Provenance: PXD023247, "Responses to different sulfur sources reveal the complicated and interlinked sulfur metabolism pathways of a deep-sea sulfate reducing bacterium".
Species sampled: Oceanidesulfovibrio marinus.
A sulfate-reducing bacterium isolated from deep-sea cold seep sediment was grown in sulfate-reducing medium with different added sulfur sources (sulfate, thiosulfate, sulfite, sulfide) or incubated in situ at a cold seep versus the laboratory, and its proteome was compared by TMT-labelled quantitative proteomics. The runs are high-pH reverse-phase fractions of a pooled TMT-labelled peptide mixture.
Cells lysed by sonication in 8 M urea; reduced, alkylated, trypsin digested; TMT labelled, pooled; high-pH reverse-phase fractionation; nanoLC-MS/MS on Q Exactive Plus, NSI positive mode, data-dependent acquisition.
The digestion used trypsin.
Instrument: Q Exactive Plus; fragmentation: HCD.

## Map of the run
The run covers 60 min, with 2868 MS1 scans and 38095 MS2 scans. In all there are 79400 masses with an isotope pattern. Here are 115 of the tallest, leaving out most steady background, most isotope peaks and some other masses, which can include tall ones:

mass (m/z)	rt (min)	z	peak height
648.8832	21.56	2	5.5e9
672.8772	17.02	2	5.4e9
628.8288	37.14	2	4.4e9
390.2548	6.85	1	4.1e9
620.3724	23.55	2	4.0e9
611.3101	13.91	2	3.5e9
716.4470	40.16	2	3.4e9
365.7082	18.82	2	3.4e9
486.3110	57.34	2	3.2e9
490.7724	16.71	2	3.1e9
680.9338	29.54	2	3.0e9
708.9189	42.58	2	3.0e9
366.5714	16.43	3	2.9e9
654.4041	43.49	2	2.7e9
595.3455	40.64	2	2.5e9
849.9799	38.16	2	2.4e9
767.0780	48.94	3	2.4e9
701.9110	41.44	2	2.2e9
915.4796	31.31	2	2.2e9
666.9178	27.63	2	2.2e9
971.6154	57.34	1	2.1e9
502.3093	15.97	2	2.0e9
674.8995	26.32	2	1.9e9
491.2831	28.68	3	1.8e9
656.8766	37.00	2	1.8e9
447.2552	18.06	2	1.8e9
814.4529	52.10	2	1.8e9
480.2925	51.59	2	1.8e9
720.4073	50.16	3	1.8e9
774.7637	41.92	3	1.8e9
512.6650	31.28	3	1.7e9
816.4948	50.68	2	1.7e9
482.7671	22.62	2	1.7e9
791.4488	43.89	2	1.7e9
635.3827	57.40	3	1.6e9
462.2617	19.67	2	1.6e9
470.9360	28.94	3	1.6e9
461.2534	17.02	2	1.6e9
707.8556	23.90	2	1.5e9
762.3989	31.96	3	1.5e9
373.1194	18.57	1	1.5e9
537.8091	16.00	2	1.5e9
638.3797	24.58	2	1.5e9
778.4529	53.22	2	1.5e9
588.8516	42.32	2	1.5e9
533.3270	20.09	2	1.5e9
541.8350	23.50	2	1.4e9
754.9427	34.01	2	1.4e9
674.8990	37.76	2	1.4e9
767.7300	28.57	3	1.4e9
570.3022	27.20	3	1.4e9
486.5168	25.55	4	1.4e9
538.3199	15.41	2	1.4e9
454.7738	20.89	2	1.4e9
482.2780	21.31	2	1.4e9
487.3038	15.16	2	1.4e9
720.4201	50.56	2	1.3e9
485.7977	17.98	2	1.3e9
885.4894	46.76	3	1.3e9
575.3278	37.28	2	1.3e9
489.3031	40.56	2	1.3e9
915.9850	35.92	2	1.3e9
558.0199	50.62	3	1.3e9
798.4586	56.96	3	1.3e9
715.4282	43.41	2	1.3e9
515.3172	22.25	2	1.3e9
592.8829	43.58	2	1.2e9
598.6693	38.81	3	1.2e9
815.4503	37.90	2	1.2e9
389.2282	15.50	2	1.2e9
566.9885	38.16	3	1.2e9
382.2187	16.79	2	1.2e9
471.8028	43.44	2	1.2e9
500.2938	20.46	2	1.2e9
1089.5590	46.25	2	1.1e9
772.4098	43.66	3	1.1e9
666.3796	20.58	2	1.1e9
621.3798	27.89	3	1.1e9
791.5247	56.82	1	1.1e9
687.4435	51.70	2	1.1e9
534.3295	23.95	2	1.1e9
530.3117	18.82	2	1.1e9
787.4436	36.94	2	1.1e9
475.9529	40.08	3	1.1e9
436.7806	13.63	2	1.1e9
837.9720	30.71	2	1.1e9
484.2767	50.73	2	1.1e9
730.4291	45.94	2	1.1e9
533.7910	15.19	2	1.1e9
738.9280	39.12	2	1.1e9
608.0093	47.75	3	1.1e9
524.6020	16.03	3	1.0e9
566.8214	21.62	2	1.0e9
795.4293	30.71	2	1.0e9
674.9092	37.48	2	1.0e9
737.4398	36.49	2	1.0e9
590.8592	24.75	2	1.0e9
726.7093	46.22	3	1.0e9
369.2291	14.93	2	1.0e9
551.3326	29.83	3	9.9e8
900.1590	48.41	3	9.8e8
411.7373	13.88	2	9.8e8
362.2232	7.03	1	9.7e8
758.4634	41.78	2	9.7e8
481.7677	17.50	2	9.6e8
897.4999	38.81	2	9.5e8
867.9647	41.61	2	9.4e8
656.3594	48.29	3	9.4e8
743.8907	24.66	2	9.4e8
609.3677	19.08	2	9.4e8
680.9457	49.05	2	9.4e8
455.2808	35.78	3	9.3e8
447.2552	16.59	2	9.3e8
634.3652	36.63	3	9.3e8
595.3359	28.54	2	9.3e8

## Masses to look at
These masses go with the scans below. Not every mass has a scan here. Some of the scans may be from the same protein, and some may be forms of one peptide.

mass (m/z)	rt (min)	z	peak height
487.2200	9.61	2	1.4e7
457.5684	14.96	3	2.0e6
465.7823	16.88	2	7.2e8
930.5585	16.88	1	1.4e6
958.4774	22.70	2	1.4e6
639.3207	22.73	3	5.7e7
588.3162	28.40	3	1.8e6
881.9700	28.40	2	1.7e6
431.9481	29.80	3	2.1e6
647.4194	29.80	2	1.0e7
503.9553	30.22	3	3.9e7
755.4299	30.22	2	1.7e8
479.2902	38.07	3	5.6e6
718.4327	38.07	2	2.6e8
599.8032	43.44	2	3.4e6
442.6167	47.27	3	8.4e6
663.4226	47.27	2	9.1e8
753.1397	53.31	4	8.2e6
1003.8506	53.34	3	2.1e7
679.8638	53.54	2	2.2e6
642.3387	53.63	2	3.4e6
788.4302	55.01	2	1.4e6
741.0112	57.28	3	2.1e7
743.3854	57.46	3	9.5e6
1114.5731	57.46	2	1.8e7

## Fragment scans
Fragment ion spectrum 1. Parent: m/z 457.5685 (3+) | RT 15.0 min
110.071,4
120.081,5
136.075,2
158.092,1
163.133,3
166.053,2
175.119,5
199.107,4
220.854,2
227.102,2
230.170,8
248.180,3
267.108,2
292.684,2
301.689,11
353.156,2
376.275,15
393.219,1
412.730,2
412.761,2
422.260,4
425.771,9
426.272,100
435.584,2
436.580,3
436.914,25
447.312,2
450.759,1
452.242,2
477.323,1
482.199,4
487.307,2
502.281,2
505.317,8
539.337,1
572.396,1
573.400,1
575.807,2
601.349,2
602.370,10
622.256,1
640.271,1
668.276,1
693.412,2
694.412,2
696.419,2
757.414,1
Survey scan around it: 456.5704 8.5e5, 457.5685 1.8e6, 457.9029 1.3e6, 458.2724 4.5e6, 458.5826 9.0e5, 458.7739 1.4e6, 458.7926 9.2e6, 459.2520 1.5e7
Proposed sequence: NTHEWTPEK(+229.16) [firm]
Fragment assignments:
110.071: Imm-H
230.170: whole tag
292.684: y3-H2O^2
301.689: y3^2
353.156: b3
376.275: y1
482.199: b4
487.307: y2-H2O
505.317: y2
602.370: y3
668.276: b5

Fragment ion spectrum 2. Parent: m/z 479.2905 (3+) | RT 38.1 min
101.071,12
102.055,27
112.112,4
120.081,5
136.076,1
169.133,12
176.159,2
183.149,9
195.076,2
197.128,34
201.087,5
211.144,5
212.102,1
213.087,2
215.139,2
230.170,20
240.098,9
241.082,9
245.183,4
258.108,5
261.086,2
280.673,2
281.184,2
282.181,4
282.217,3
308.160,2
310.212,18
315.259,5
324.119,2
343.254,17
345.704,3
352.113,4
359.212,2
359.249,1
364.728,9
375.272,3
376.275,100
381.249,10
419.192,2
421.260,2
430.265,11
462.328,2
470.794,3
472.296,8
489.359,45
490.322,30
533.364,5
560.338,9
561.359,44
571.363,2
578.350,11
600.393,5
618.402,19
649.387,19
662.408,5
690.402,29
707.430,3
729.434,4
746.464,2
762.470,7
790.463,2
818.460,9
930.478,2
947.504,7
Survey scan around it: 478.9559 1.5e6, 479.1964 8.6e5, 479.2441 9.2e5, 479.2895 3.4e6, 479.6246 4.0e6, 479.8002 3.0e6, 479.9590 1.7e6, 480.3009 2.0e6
Proposed sequence: (+229.16)-IFAEQEIK(+229.16) [firm]
Fragment assignments:
101.071: Imm-Q
102.055: Imm-E
120.081: Imm-F
201.087: int AE
230.170: whole tag
240.098: int EQ-H2O
245.183: y2^2
258.108: int EQ
315.259: a1
343.254: b1
359.249: y1-NH3
364.728: y4-H2O^2
376.275: y1
462.328: a2
489.359: y2
490.322: b2
533.364: a3
561.359: b3
600.393: y3-H2O
618.402: y3
662.408: a4
690.402: b4
729.434: y4-NH3
746.464: y4
790.463: a5
818.460: b5
930.478: b6-NH3
947.504: b6

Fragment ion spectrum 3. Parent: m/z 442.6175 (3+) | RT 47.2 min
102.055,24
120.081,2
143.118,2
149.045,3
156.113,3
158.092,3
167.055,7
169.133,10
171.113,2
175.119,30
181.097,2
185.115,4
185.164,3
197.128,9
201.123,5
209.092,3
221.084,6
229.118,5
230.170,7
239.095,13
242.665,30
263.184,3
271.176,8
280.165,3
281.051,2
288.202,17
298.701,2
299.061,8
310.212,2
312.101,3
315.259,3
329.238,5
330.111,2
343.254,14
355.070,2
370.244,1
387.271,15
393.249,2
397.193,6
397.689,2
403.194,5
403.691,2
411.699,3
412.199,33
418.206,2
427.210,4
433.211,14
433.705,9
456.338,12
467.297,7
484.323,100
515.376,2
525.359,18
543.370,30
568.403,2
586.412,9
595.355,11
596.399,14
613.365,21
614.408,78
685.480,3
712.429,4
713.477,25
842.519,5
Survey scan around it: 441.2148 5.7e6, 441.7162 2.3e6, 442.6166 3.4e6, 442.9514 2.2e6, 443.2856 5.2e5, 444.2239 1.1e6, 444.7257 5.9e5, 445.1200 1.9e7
Proposed sequence: (+229.16)-LLSAVEPVIR [firm]
Fragment assignments:
102.055: Imm-E
143.118: int AV-CO
158.092: y1-NH3
169.133: int PV-CO
171.113: int AV
175.119: y1
197.128: int PV
201.123: int LS
229.118: int VE
230.170: whole tag
242.665: y4^2
271.176: y2-NH3
288.202: y2
310.212: int PVI
315.259: a1
343.254: b1
370.244: y3-NH3
387.271: y3
456.338: b2
467.297: y4-NH3
484.323: y4
515.376: a3
525.359: b3-H2O
543.370: b3
586.412: a4
595.355: y5-H2O
596.399: b4-H2O
613.365: y5
614.408: b4
685.480: a5
712.429: y6
713.477: b5
842.519: b6

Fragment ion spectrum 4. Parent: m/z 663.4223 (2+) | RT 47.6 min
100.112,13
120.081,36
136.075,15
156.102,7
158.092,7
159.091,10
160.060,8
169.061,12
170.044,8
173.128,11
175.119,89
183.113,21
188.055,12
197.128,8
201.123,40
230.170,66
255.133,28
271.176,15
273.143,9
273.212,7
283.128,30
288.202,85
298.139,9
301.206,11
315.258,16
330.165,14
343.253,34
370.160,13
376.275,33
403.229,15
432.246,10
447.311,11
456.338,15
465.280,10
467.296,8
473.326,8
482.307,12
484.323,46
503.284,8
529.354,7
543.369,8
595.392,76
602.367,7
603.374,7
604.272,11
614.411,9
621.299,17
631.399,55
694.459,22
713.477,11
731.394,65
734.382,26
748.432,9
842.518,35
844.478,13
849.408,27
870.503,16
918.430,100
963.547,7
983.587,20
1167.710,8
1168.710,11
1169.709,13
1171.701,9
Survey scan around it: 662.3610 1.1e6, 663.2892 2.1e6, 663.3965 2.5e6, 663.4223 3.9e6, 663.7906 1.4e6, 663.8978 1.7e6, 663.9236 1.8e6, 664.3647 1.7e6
The same neutral mass as scan 3, in a different charge state and at about the same time. The peaks in common include that scan's b2, b3, b4, b5, b6, y1, y2 and y4.
Proposed sequence: (+229.16)-LLSAVEPVIR [firm]
Fragment assignments:
158.092: y1-NH3
175.119: y1
230.170: whole tag
271.176: y2-NH3
288.202: y2
315.258: a1
343.253: b1
456.338: b2
467.296: y4-NH3
484.323: y4
543.369: b3
614.411: b4
713.477: b5
842.518: b6
870.503: y8
983.587: y9

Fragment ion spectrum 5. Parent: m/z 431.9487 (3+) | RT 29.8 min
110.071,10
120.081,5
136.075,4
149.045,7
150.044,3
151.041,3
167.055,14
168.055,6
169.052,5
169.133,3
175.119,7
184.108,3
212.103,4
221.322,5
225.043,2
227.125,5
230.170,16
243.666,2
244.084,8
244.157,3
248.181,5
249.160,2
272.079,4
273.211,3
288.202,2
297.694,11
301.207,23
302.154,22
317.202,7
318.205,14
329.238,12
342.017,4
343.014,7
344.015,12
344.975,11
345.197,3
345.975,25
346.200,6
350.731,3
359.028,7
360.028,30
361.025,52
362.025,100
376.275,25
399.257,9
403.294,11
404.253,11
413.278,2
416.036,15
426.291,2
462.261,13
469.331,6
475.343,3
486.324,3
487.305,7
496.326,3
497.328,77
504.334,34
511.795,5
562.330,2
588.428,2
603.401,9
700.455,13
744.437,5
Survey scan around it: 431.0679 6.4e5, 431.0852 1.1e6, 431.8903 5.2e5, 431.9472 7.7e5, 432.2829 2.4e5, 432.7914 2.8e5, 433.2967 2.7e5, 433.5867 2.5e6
Proposed sequence: (+229.16)-VPAPPVQK(+229.16) [firm]
Fragment assignments:
230.170: whole tag
244.157: y2-NH3^2
329.238: b1
350.731: y4^2
376.275: y1
399.257: y5^2
426.291: b2
469.331: a3
486.324: y2-H2O
487.305: y2-NH3
497.328: b3
504.334: y2
603.401: y3
700.455: y4

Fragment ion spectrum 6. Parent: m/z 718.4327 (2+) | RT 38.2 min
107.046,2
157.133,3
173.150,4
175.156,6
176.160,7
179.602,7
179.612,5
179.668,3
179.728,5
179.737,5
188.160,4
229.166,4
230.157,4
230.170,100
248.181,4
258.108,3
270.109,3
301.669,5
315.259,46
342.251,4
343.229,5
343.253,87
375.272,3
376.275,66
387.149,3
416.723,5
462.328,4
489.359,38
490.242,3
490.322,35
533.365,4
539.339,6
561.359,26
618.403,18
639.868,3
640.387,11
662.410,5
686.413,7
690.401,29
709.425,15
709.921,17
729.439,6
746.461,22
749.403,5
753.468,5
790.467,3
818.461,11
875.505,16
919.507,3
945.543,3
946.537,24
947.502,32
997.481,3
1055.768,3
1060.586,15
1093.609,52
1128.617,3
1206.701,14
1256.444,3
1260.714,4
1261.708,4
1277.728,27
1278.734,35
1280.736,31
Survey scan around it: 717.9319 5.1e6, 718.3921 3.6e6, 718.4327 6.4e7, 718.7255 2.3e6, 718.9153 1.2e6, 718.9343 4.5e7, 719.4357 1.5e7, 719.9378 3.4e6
Same neutral mass as scan 2, in a different charge state and at about the same time. Recurring here: that scan's b3, b4, b5, b6, y1, y2, y3 and y4.
Proposed sequence: (+229.16)-IFAEQEIK(+229.16) [firm]
Fragment assignments:
230.170: whole tag
258.108: int EQ
315.259: a1
343.253: b1
376.275: y1
387.149: int EQE
462.328: a2
489.359: y2
490.322: b2
533.365: a3
561.359: b3
618.403: y3
662.410: a4
690.401: b4
709.425: p-H2O^2
709.921: p-NH3^2
729.439: y4-NH3
746.461: y4
790.467: a5
818.461: b5
875.505: y5
919.507: a6
946.537: y6
947.502: b6
1060.586: b7
1093.609: y7

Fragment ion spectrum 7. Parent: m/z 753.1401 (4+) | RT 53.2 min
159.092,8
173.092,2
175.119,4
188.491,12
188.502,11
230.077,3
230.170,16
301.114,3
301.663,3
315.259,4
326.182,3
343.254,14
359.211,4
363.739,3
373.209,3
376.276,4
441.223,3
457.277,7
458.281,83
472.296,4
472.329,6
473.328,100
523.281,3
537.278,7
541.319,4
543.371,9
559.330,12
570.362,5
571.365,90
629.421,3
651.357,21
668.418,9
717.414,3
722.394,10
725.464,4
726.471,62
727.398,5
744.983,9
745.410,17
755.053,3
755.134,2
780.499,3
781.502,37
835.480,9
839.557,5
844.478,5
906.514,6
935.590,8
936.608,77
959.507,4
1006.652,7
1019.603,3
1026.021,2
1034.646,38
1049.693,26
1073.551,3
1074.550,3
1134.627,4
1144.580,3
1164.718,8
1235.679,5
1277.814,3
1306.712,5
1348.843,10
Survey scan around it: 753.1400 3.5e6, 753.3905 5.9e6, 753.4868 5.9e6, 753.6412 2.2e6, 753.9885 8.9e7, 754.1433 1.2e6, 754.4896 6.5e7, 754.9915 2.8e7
Proposed sequence: (+229.16)-ELSWVDGGAATC(+57.02)NLATDLALAPIHER [firm]
Fragment assignments:
159.092: Imm-W
175.119: y1
230.170: whole tag
326.182: y5^2
359.211: b1
441.223: y3
472.296: b2
537.278: y4-NH3
541.319: b3-H2O
559.330: b3
651.357: y5
717.414: a4
722.394: y6
727.398: b4-H2O
745.410: b4
835.480: y7
844.478: b5
906.514: y8
959.507: b6
1019.603: y9
1026.021: y20^2
1073.551: b8
1074.550: b8+i
1134.627: y10
1144.580: b9
1235.679: y11
1306.712: y12

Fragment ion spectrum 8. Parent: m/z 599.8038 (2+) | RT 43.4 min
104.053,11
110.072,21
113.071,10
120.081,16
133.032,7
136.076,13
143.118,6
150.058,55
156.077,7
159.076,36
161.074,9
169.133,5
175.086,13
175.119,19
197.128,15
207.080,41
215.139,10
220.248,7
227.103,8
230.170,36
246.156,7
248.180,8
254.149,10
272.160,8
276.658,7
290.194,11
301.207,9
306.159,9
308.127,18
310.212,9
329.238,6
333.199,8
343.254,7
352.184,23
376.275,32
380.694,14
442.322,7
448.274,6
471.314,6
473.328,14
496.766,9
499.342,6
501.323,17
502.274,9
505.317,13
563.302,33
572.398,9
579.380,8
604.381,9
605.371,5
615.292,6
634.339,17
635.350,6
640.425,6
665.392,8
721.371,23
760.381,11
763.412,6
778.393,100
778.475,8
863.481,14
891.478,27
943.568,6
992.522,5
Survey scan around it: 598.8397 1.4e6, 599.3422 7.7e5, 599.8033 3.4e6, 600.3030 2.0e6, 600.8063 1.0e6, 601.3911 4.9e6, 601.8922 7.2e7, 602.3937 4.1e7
Proposed sequence: (+229.16)-AFDASGLTGM [firm]
Fragment assignments:
104.053: Imm-M
120.081: Imm-F
150.058: y1
159.076: int AS
197.128: int LT-H2O
207.080: y2
215.139: int LT
230.170: whole tag
254.149: int GLT-H2O
272.160: int GLT
301.207: b1
308.127: y3
448.274: b2
563.302: b3
634.339: b4
721.371: b5
760.381: b6-H2O
778.393: b6
863.481: a7
891.478: b7
992.522: b8

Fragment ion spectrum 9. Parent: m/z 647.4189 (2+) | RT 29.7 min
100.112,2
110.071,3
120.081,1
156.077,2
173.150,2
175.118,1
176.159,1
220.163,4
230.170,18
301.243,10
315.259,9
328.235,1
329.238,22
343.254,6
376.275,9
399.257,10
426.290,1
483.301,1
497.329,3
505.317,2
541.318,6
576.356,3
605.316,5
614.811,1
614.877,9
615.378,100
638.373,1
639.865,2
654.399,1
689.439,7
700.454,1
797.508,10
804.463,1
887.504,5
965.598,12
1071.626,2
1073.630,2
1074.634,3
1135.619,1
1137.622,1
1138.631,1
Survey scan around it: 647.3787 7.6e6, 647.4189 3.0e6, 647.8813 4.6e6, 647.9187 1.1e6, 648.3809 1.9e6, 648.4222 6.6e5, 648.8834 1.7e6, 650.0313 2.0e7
Same neutral mass as scan 5, at another charge and at about the same time. The peaks in common include scan 5's b1, b2, b3, y1, y4 and y5^2.
Proposed sequence: (+229.16)-VPAPPVQK(+229.16) [firm]
Fragment assignments:
230.170: whole tag
301.243: a1
329.238: b1
376.275: y1
399.257: y5^2
426.290: b2
483.301: y7^2
497.329: b3
700.454: y4
797.508: y5
965.598: y7
Further peaks fit a co-eluting peptide: (+229.16)-IM(+15.99)DIAEK(+229.16) (2+), giving y2 505.317, y3 576.356, b3 605.316, y4 689.439, y5 804.463

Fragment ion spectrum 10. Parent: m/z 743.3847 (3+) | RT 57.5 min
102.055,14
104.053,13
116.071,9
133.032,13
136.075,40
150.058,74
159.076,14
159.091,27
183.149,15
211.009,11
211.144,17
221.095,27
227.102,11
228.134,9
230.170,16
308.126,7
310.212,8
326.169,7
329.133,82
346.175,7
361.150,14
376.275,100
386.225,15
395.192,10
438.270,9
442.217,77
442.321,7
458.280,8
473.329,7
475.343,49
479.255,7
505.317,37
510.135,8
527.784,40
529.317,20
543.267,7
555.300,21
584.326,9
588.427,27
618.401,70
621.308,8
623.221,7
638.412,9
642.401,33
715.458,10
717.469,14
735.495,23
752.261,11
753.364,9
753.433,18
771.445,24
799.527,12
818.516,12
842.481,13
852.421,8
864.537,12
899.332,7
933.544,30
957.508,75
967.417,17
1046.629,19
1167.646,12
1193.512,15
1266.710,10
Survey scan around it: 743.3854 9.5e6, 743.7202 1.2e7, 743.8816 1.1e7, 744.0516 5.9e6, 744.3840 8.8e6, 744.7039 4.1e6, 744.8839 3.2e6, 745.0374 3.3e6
Proposed sequence: (+229.16)-LDALEADPLVQYSYLSAM [firm]
Fragment assignments:
102.055: Imm-E
104.053: Imm-M
136.075: Imm-Y
150.058: y1
221.095: y2
230.170: whole tag
308.126: y3
310.212: int PLV
326.169: int DPL
438.270: int PLVQ
458.280: b2
529.317: b3
642.401: b4
753.433: b5-H2O
771.445: b5
842.481: b6
957.508: b7
1167.646: b9
1266.710: b10

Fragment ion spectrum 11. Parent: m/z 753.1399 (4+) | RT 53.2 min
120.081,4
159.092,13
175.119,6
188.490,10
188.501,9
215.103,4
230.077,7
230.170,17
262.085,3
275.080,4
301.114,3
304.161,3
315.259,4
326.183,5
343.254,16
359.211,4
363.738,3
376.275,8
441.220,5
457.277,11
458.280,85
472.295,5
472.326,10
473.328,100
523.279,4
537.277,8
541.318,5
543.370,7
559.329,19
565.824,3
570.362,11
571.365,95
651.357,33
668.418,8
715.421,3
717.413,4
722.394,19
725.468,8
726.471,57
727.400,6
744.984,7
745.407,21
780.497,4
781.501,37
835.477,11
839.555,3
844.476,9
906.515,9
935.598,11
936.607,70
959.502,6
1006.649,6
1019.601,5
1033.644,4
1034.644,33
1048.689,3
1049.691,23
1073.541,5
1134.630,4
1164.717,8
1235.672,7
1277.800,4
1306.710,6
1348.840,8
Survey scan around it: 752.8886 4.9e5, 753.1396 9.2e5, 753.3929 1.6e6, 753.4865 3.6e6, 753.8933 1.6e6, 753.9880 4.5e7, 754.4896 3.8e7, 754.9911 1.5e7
Same precursor as scan 7 and at about the same time. Recurring here: that scan's y5^2, y6, y7, y8, y9, y10, y11 and y12.
Proposed sequence: (+229.16)-ELSWVDGGAATC(+57.02)NLATDLALAPIHER [firm]
Fragment assignments:
159.092: Imm-W
175.119: y1
230.077: int DGG
230.170: whole tag
301.114: int DGGA
304.161: y2
326.183: y5^2
359.211: b1
441.220: y3
472.295: b2
537.277: y4-NH3
541.318: b3-H2O
559.329: b3
651.357: y5
717.413: a4
722.394: y6
727.400: b4-H2O
745.407: b4
835.477: y7
844.476: b5
906.515: y8
959.502: b6
1019.601: y9
1073.541: b8
1134.630: y10
1235.672: y11
1306.710: y12

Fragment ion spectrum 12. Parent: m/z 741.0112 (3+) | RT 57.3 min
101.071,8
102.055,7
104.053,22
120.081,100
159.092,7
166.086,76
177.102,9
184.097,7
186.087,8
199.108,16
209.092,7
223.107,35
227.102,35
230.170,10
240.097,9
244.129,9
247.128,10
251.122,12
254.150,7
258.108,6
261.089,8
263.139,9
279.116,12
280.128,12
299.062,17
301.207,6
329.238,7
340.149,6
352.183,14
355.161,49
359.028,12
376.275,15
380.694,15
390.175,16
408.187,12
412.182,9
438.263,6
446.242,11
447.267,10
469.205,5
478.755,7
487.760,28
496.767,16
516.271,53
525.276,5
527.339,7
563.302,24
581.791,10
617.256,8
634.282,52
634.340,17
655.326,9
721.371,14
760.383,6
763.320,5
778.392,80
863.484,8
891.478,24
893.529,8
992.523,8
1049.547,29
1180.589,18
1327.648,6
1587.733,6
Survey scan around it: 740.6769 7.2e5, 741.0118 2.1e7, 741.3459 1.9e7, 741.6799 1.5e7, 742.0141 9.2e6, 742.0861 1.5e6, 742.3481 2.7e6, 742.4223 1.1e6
Relative to scan 8, this peptide measures about 1022.42 Da heavier. Shared peaks include scan 8's b1, b3, b4, b5, b6, b7 and b8.
Proposed sequence: (+229.16)-AFDASGLTGMFMEPEQGGF [firm]
Fragment assignments:
101.071: Imm-Q
102.055: Imm-E
104.053: Imm-M
120.081: Imm-F
166.086: y1
186.087: int QG
199.108: int EP-CO
209.092: int EP-H2O
223.107: y2
227.102: int EP
230.170: whole tag
240.097: int EQ-H2O
251.122: int MF-CO
258.108: int EQ
261.089: int ME
279.116: int MF
280.128: y3
301.207: b1
355.161: int PEQ
390.175: y4-H2O
408.187: y4
412.182: int PEQG
469.205: int PEQGG
563.302: b3
617.256: y6-NH3
634.282: y6
634.340: b4
721.371: b5
760.383: b6-H2O
763.320: y7
778.392: b6
863.484: a7
891.478: b7
992.523: b8
1049.547: b9
1180.589: b10
1327.648: b11
1587.733: b13

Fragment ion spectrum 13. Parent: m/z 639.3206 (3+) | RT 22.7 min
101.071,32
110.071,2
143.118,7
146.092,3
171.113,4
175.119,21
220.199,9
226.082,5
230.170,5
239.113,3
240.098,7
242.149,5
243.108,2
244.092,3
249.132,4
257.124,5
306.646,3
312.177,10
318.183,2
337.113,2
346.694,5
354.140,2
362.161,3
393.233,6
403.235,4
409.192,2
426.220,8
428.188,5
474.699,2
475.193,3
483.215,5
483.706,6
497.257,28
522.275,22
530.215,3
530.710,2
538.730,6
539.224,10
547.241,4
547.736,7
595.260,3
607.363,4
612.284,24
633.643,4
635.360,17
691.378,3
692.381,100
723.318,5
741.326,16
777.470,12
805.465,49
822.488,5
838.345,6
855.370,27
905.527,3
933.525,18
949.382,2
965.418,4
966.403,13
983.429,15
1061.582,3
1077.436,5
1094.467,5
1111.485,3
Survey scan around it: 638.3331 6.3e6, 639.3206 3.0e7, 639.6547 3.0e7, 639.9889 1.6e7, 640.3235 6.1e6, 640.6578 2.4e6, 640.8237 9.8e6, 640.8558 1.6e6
Proposed sequence: (+229.16)-YELGLQQNEDANHR [firm]
Fragment assignments:
101.071: Imm-Q
110.071: Imm-H
143.118: int LG-CO
171.113: int LG
175.119: y1
226.082: int NE-H2O
230.170: whole tag
242.149: int LQ
243.108: int QN
244.092: int NE
249.132: y4^2
257.124: int QQ
306.646: y5^2
312.177: y2
362.161: y6-H2O^2
393.233: b1
409.192: y3-NH3
426.220: y3
428.188: y7^2
483.215: y8-H2O^2
483.706: y8-NH3^2
497.257: y4
522.275: b2
547.241: y9-H2O^2
547.736: y9-NH3^2
595.260: y5-NH3
607.363: a3
612.284: y5
633.643: p-NH3^3
635.360: b3
692.381: b4
723.318: y6-H2O
741.326: y6
777.470: a5
805.465: b5
838.345: y7-NH3
855.370: y7
905.527: a6
933.525: b6
965.418: y8-H2O
966.403: y8-NH3
983.429: y8
1061.582: b7
1094.467: y9-NH3
1111.485: y9

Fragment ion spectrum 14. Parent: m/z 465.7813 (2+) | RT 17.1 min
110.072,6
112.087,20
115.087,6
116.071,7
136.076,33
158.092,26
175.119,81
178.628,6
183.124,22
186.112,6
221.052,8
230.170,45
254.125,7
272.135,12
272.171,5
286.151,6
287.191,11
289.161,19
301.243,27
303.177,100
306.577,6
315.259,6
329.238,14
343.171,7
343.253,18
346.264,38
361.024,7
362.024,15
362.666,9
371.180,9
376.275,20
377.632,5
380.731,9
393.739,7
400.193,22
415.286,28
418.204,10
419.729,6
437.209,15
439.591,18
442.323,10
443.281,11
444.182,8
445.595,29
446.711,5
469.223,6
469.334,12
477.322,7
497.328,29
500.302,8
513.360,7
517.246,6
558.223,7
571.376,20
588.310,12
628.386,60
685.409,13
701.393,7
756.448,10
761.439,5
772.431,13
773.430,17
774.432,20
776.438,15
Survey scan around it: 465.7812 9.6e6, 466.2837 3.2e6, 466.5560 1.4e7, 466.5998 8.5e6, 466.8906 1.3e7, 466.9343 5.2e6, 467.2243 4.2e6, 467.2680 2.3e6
Proposed sequence: (+229.16)-LVADGAR [firm]
Fragment assignments:
112.087: Imm-R-NH3
158.092: y1-NH3
175.119: y1
230.170: whole tag
286.151: y3-NH3
303.177: y3
315.259: a1
343.253: b1
400.193: y4-H2O
418.204: y4
442.323: b2
513.360: b3
588.310: y6
628.386: b4
685.409: b5
756.448: b6

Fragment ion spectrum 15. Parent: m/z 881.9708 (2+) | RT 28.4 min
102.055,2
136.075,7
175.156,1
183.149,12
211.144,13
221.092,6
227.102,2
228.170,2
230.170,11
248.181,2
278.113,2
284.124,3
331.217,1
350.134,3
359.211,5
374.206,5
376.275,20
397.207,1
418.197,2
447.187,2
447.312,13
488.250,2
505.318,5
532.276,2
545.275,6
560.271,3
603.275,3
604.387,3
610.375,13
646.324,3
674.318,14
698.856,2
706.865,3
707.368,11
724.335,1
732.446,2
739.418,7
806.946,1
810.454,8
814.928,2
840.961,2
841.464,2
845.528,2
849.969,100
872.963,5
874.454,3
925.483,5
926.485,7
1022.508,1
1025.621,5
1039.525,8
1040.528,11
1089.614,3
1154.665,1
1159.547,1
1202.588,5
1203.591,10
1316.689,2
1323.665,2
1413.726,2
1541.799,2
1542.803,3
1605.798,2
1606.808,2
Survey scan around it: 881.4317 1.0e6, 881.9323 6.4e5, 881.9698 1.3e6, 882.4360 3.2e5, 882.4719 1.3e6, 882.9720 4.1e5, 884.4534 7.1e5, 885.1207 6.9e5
Proposed sequence: (+229.16)-EGEEPM(+15.99)LQVEK(+229.16) [firm]
Fragment assignments:
102.055: Imm-E
230.170: whole tag
331.217: a1
359.211: b1
376.275: y1
505.318: y2
545.275: b3
604.387: y3
646.324: a4
674.318: b4
732.446: y4
845.528: y5
849.969: p-CH4SO^2
872.963: p-H2O^2
1025.621: y7-CH4SO
1089.614: y7
1154.665: y8-CH4SO
1159.547: b8
1323.665: b10-CH4SO

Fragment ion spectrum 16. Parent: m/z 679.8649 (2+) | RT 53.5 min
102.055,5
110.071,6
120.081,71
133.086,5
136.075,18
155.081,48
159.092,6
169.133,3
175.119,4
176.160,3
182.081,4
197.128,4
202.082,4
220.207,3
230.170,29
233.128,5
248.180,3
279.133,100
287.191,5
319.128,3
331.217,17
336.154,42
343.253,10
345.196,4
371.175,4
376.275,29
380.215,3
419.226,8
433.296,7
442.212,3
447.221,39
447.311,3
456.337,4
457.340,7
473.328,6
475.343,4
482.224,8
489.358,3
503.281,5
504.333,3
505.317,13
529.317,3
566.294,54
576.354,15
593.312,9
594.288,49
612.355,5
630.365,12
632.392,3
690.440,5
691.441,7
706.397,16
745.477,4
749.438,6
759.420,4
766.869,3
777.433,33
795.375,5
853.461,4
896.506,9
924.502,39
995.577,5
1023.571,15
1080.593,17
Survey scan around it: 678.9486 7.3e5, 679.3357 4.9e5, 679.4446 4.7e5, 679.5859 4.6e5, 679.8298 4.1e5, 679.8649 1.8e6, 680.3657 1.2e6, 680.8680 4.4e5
Proposed sequence: (+229.16)-TPTTFFVGPY [firm]
Fragment assignments:
120.081: Imm-F
136.075: Imm-Y
155.081: int GP
182.081: y1
230.170: whole tag
279.133: y2
331.217: b1
336.154: y3
447.221: int PTTF
529.317: b3
594.288: int PTTFF
612.355: b4-H2O
630.365: b4
749.438: a5
759.420: b5-H2O
777.433: b5
896.506: a6
924.502: b6
995.577: a7
1023.571: b7
1080.593: b8

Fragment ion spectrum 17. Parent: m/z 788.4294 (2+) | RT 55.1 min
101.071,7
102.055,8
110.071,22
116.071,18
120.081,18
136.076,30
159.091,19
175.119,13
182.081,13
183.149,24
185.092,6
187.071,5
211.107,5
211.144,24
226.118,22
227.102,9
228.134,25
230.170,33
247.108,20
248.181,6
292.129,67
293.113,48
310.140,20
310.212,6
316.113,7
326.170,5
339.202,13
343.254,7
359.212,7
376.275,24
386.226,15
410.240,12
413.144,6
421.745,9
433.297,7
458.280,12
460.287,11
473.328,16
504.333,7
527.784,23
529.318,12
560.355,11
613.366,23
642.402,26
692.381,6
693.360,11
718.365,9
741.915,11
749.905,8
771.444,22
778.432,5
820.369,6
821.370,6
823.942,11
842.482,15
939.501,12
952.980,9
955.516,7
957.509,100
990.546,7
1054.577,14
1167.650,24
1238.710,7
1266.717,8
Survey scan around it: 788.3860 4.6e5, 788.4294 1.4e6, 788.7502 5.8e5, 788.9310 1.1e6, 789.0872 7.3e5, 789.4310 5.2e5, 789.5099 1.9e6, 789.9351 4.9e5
Compared with scan 10, this peptide measures about 652.29 Da lighter. The peaks in common include scan 10's b2, b3, b4, b5, b6, b7, b9 and b10.
Proposed sequence: (+229.16)-LDALEADPLVQY [firm]
Fragment assignments:
101.071: Imm-Q
102.055: Imm-E
136.076: Imm-Y
182.081: y1
230.170: whole tag
292.129: y2-H2O
293.113: y2-NH3
310.140: y2
310.212: int PLV
316.113: int EAD
326.170: int DPL
343.254: b1
458.280: b2
529.318: b3
642.402: b4
771.444: b5
842.482: b6
939.501: b7-H2O
957.509: b7
1167.650: b9
1238.710: a10
1266.717: b10

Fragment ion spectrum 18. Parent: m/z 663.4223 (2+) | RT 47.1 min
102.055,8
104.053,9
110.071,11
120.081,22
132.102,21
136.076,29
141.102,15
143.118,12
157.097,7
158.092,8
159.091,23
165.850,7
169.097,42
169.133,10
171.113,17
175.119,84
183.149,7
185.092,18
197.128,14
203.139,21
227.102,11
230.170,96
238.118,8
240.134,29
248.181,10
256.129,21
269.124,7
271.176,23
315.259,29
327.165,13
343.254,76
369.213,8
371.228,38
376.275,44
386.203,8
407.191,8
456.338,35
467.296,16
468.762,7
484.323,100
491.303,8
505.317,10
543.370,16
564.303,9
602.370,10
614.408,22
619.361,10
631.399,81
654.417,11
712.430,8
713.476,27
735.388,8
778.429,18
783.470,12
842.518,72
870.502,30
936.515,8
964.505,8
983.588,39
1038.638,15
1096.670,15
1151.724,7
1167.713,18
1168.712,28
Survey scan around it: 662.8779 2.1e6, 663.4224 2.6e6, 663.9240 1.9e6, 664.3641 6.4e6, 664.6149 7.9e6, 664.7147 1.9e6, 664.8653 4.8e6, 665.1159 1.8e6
Same precursor as scan 4. Shared peaks include scan 4's b3, b4, b5, b6, y1, y4, y8 and y9.
Proposed sequence: (+229.16)-LLSAVEPVIR [firm]
Fragment assignments:
102.055: Imm-E
143.118: int AV-CO
158.092: y1-NH3
169.133: int PV-CO
171.113: int AV
175.119: y1
197.128: int PV
227.102: int EP
230.170: whole tag
271.176: y2-NH3
315.259: a1
343.254: b1
371.228: int LSAV
456.338: b2
467.296: y4-NH3
484.323: y4
543.370: b3
614.408: b4
654.417: p-H2O^2
712.430: y6
713.476: b5
783.470: y7
842.518: b6
870.502: y8
983.588: y9
1038.638: b8
1151.724: b9

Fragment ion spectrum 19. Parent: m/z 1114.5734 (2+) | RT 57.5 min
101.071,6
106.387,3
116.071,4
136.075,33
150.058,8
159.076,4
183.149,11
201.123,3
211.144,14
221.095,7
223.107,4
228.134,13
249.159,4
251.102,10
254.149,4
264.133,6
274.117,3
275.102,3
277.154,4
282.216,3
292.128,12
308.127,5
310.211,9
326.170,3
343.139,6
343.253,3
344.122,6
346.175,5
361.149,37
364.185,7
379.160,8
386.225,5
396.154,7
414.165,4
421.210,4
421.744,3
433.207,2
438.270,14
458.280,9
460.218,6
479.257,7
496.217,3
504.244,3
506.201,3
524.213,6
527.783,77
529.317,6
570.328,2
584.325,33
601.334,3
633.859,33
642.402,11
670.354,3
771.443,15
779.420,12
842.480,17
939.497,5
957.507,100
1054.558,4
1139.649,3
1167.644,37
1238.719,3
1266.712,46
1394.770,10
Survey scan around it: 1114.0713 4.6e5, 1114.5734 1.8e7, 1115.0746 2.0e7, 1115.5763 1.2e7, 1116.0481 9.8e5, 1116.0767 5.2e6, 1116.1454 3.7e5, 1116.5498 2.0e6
Same neutral mass as scan 10, in a different charge state and at about the same time. The peaks in common include that scan's b5, b6, b7, b9, b10, y1, y2 and y3.
Proposed sequence: (+229.16)-LDALEADPLVQYSYLSAM [firm]
Fragment assignments:
101.071: Imm-Q
136.075: Imm-Y
150.058: y1
159.076: int SA
183.149: int PL-CO
201.123: int LS
211.144: int PL
221.095: y2
223.107: int YS-CO
228.134: int VQ
249.159: int YL-CO
251.102: int YS
264.133: int QY-CO
277.154: int YL
292.128: int QY
308.127: y3
310.211: int PLV
326.170: int DPL
343.253: b1
346.175: int SYL-H2O
361.149: int QYS-H2O
364.185: int SYL
379.160: int QYS
396.154: int YSY-H2O
414.165: int YSY
421.210: y4
438.270: int PLVQ
458.280: b2
529.317: b3
601.334: int PLVQY
642.402: b4
771.443: b5
842.480: b6
939.497: b7-H2O
957.507: b7
1054.558: b8
1139.649: a9
1167.644: b9
1238.719: a10
1266.712: b10
1394.770: b11

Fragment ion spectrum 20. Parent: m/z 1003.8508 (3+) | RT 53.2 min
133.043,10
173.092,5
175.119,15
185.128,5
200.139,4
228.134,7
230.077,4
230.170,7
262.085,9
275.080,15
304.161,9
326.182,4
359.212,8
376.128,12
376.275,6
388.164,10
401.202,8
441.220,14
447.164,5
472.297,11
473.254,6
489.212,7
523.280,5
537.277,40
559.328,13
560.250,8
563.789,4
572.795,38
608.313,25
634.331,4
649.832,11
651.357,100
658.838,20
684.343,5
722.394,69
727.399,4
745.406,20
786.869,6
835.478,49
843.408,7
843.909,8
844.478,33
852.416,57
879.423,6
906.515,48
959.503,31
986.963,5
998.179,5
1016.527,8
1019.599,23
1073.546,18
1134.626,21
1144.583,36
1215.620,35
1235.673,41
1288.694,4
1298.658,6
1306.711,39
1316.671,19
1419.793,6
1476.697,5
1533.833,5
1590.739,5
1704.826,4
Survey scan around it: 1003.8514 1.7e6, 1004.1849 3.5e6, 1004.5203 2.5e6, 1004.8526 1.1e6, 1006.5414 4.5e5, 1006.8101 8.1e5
The same neutral mass as scan 11, at another charge and at about the same time. Recurring here: that scan's y5^2, y6, y7, y8, y9, y10, y11 and y12.
Proposed sequence: (+229.16)-ELSWVDGGAATC(+57.02)NLATDLALAPIHER [firm]
Fragment assignments:
133.043: Imm-C(cam)
173.092: int AT
175.119: y1
185.128: int LA
200.139: int NL-CO
228.134: int NL
230.077: int DGG
230.170: whole tag
262.085: int TC(+57.02)
275.080: int C(+57.02)N
304.161: y2
326.182: y5^2
359.212: b1
376.128: int TC(+57.02)N
388.164: int C(+57.02)NL
401.202: int LATD
441.220: y3
447.164: int ATC(+57.02)N
472.297: b2
489.212: int TC(+57.02)NL
537.277: y4-NH3
559.328: b3
634.331: y5-NH3
651.357: y5
722.394: y6
727.399: b4-H2O
745.406: b4
835.478: y7
844.478: b5
906.515: y8
959.503: b6
998.179: p-NH3^3
1016.527: b7
1019.599: y9
1073.546: b8
1134.626: y10
1144.583: b9
1215.620: b10
1235.673: y11
1288.694: y12-H2O
1298.658: b11-H2O
1306.711: y12
1316.671: b11
1419.793: y13
1476.697: b12
1533.833: y14
1590.739: b13

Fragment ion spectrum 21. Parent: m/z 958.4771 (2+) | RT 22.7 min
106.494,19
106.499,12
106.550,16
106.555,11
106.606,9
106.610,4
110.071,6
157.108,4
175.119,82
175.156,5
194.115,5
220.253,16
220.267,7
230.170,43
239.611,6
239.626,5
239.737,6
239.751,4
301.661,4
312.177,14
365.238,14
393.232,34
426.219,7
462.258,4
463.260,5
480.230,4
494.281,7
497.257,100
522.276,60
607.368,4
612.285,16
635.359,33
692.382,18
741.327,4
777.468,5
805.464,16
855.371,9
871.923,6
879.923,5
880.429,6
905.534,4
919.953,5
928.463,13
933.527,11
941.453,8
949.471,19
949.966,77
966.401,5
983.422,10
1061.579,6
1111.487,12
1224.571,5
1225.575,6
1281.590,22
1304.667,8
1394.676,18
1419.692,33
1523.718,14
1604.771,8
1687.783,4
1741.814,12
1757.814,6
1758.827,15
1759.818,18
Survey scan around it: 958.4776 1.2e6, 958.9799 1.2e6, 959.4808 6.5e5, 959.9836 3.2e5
Same neutral mass as scan 13, at another charge and at about the same time. The peaks in common include scan 13's y2, y3, y4, y5, y6, y7, y8 and y9.
Proposed sequence: (+229.16)-YELGLQQNEDANHR [firm]
Fragment assignments:
110.071: Imm-H
157.108: y1-H2O
175.119: y1
230.170: whole tag
312.177: y2
365.238: a1
393.232: b1
426.219: y3
480.230: y4-NH3
494.281: a2
497.257: y4
522.276: b2
607.368: a3
612.285: y5
635.359: b3
692.382: b4
741.327: y6
777.468: a5
805.464: b5
855.371: y7
905.534: a6
933.527: b6
949.471: p-H2O^2
949.966: p-NH3^2
966.401: y8-NH3
983.422: y8
1061.579: b7
1111.487: y9
1224.571: y10
1225.575: y10+i
1281.590: y11
1304.667: b9
1394.676: y12
1419.692: b10
1523.718: y13
1604.771: b12

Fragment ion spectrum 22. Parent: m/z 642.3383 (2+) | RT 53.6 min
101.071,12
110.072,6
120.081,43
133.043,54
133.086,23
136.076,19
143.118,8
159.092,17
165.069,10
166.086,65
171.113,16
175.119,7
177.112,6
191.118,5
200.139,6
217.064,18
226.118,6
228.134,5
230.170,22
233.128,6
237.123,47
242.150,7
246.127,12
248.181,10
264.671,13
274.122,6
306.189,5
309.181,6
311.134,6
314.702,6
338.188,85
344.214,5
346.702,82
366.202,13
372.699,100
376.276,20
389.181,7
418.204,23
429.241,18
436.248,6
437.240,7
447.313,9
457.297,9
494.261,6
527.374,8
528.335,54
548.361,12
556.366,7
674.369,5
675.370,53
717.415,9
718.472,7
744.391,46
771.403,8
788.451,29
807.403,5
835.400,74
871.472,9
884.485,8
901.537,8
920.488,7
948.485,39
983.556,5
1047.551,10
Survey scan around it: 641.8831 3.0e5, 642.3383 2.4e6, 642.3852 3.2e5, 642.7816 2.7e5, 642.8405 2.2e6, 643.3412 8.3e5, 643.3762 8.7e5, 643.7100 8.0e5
Proposed sequence: (+229.16)-NLAM(+15.99)C(+57.02)LVAF [firm]
Fragment assignments:
120.081: Imm-F
133.043: Imm-C(cam)
166.086: y1
230.170: whole tag
237.123: y2
344.214: b1
457.297: b2
528.335: b3
675.370: b4
771.403: b5-CH4SO
807.403: a5
835.400: b5
884.485: b6-CH4SO
920.488: a6
948.485: b6
983.556: b7-CH4SO
1047.551: b7

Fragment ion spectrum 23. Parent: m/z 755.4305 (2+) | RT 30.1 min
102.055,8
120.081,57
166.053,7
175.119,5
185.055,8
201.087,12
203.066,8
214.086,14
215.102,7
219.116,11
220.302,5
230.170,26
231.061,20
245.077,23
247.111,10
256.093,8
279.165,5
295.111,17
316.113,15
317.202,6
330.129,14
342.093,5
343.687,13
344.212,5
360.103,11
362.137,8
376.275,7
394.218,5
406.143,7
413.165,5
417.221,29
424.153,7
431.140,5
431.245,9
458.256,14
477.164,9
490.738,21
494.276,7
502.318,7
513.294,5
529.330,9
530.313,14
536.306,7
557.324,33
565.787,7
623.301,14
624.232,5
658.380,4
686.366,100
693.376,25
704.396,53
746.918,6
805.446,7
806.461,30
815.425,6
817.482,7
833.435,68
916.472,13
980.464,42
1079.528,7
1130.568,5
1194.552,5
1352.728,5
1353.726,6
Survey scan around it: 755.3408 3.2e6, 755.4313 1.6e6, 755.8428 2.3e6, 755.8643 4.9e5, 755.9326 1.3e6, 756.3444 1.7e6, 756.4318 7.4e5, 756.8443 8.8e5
Proposed sequence: (+229.16)-SNVYIPAC(+57.02)K(+229.16) [firm]
Fragment assignments:
230.170: whole tag
317.202: b1
376.275: y1
431.245: b2
502.318: a3
530.313: b3
536.306: y2
693.376: b4
704.396: y4
746.918: p-NH3^2
806.461: b5
817.482: y5

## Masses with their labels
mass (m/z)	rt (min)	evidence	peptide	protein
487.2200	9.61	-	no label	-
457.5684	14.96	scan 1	NTHEWTPEK(+229.16)	Acyl-CoA dehydrogenase (A0ABX6NEM8)
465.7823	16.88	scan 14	(+229.16)-LVADGAR	Acyl-CoA dehydrogenase (A0ABX6NEM8)
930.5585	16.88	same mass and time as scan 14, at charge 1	(+229.16)-LVADGAR	Acyl-CoA dehydrogenase (A0ABX6NEM8)
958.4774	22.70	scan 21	(+229.16)-YELGLQQNEDANHR	Acyl-CoA dehydrogenase (A0ABX6NEM8)
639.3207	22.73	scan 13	(+229.16)-YELGLQQNEDANHR	Acyl-CoA dehydrogenase (A0ABX6NEM8)
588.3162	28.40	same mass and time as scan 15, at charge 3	(+229.16)-EGEEPM(+15.99)LQVEK(+229.16)	Acyl-CoA dehydrogenase (A0ABX6NEM8)
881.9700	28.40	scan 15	(+229.16)-EGEEPM(+15.99)LQVEK(+229.16)	Acyl-CoA dehydrogenase (A0ABX6NEM8)
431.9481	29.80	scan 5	(+229.16)-VPAPPVQK(+229.16)	Heterodisulfide reductase subunit E (A0A6P1ZQN0)
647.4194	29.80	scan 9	(+229.16)-VPAPPVQK(+229.16)	Heterodisulfide reductase subunit E (A0A6P1ZQN0)
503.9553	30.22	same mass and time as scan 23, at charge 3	(+229.16)-SNVYIPAC(+57.02)K(+229.16)	Acyl-CoA dehydrogenase (A0ABX6NEM8)
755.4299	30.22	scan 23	(+229.16)-SNVYIPAC(+57.02)K(+229.16)	Acyl-CoA dehydrogenase (A0ABX6NEM8)
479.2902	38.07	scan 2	(+229.16)-IFAEQEIK(+229.16)	Acyl-CoA dehydrogenase (A0ABX6NEM8)
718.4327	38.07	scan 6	(+229.16)-IFAEQEIK(+229.16)	Acyl-CoA dehydrogenase (A0ABX6NEM8)
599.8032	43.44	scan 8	(+229.16)-AFDASGLTGM	Acyl-CoA dehydrogenase (A0ABX6NEM8)
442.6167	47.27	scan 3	(+229.16)-LLSAVEPVIR	Acyl-CoA dehydrogenase (A0ABX6NEM8)
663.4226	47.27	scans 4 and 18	(+229.16)-LLSAVEPVIR	Acyl-CoA dehydrogenase (A0ABX6NEM8)
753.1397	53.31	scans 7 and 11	(+229.16)-ELSWVDGGAATC(+57.02)NLATDLALAPIHER	Acyl-CoA dehydrogenase (A0ABX6NEM8)
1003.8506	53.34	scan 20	(+229.16)-ELSWVDGGAATC(+57.02)NLATDLALAPIHER	Acyl-CoA dehydrogenase (A0ABX6NEM8)
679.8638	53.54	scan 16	(+229.16)-TPTTFFVGPY	Heterodisulfide reductase subunit E (A0A6P1ZQN0)
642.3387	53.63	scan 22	(+229.16)-NLAM(+15.99)C(+57.02)LVAF	Acyl-CoA dehydrogenase (A0ABX6NEM8)
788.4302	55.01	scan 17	(+229.16)-LDALEADPLVQY	Acyl-CoA dehydrogenase (A0ABX6NEM8)
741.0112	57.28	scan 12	(+229.16)-AFDASGLTGMFMEPEQGGF	Acyl-CoA dehydrogenase (A0ABX6NEM8)
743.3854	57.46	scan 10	(+229.16)-LDALEADPLVQYSYLSAM	Acyl-CoA dehydrogenase (A0ABX6NEM8)
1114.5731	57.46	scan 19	(+229.16)-LDALEADPLVQYSYLSAM	Acyl-CoA dehydrogenase (A0ABX6NEM8)

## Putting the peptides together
- Scans 1, 2, 3, 4, 6, 7, 8, 10, 11, 12, 13, 14, 15, 17, 18, 19, 20, 21, 22 and 23: 13 peptides of Acyl-CoA dehydrogenase (E8L03_08910, A0ABX6NEM8). These scans cover residues 43-58, 64-82, 88-122, 178-188, 299-308, 326-339, 374-381 and 416-442 of its 700 residues.
- Scans 5, 9 and 16: 2 peptides of Heterodisulfide reductase subunit E (DQK91_02320, A0A6P1ZQN0). These scans cover residues 189-198 and 389-396 of its 401 residues.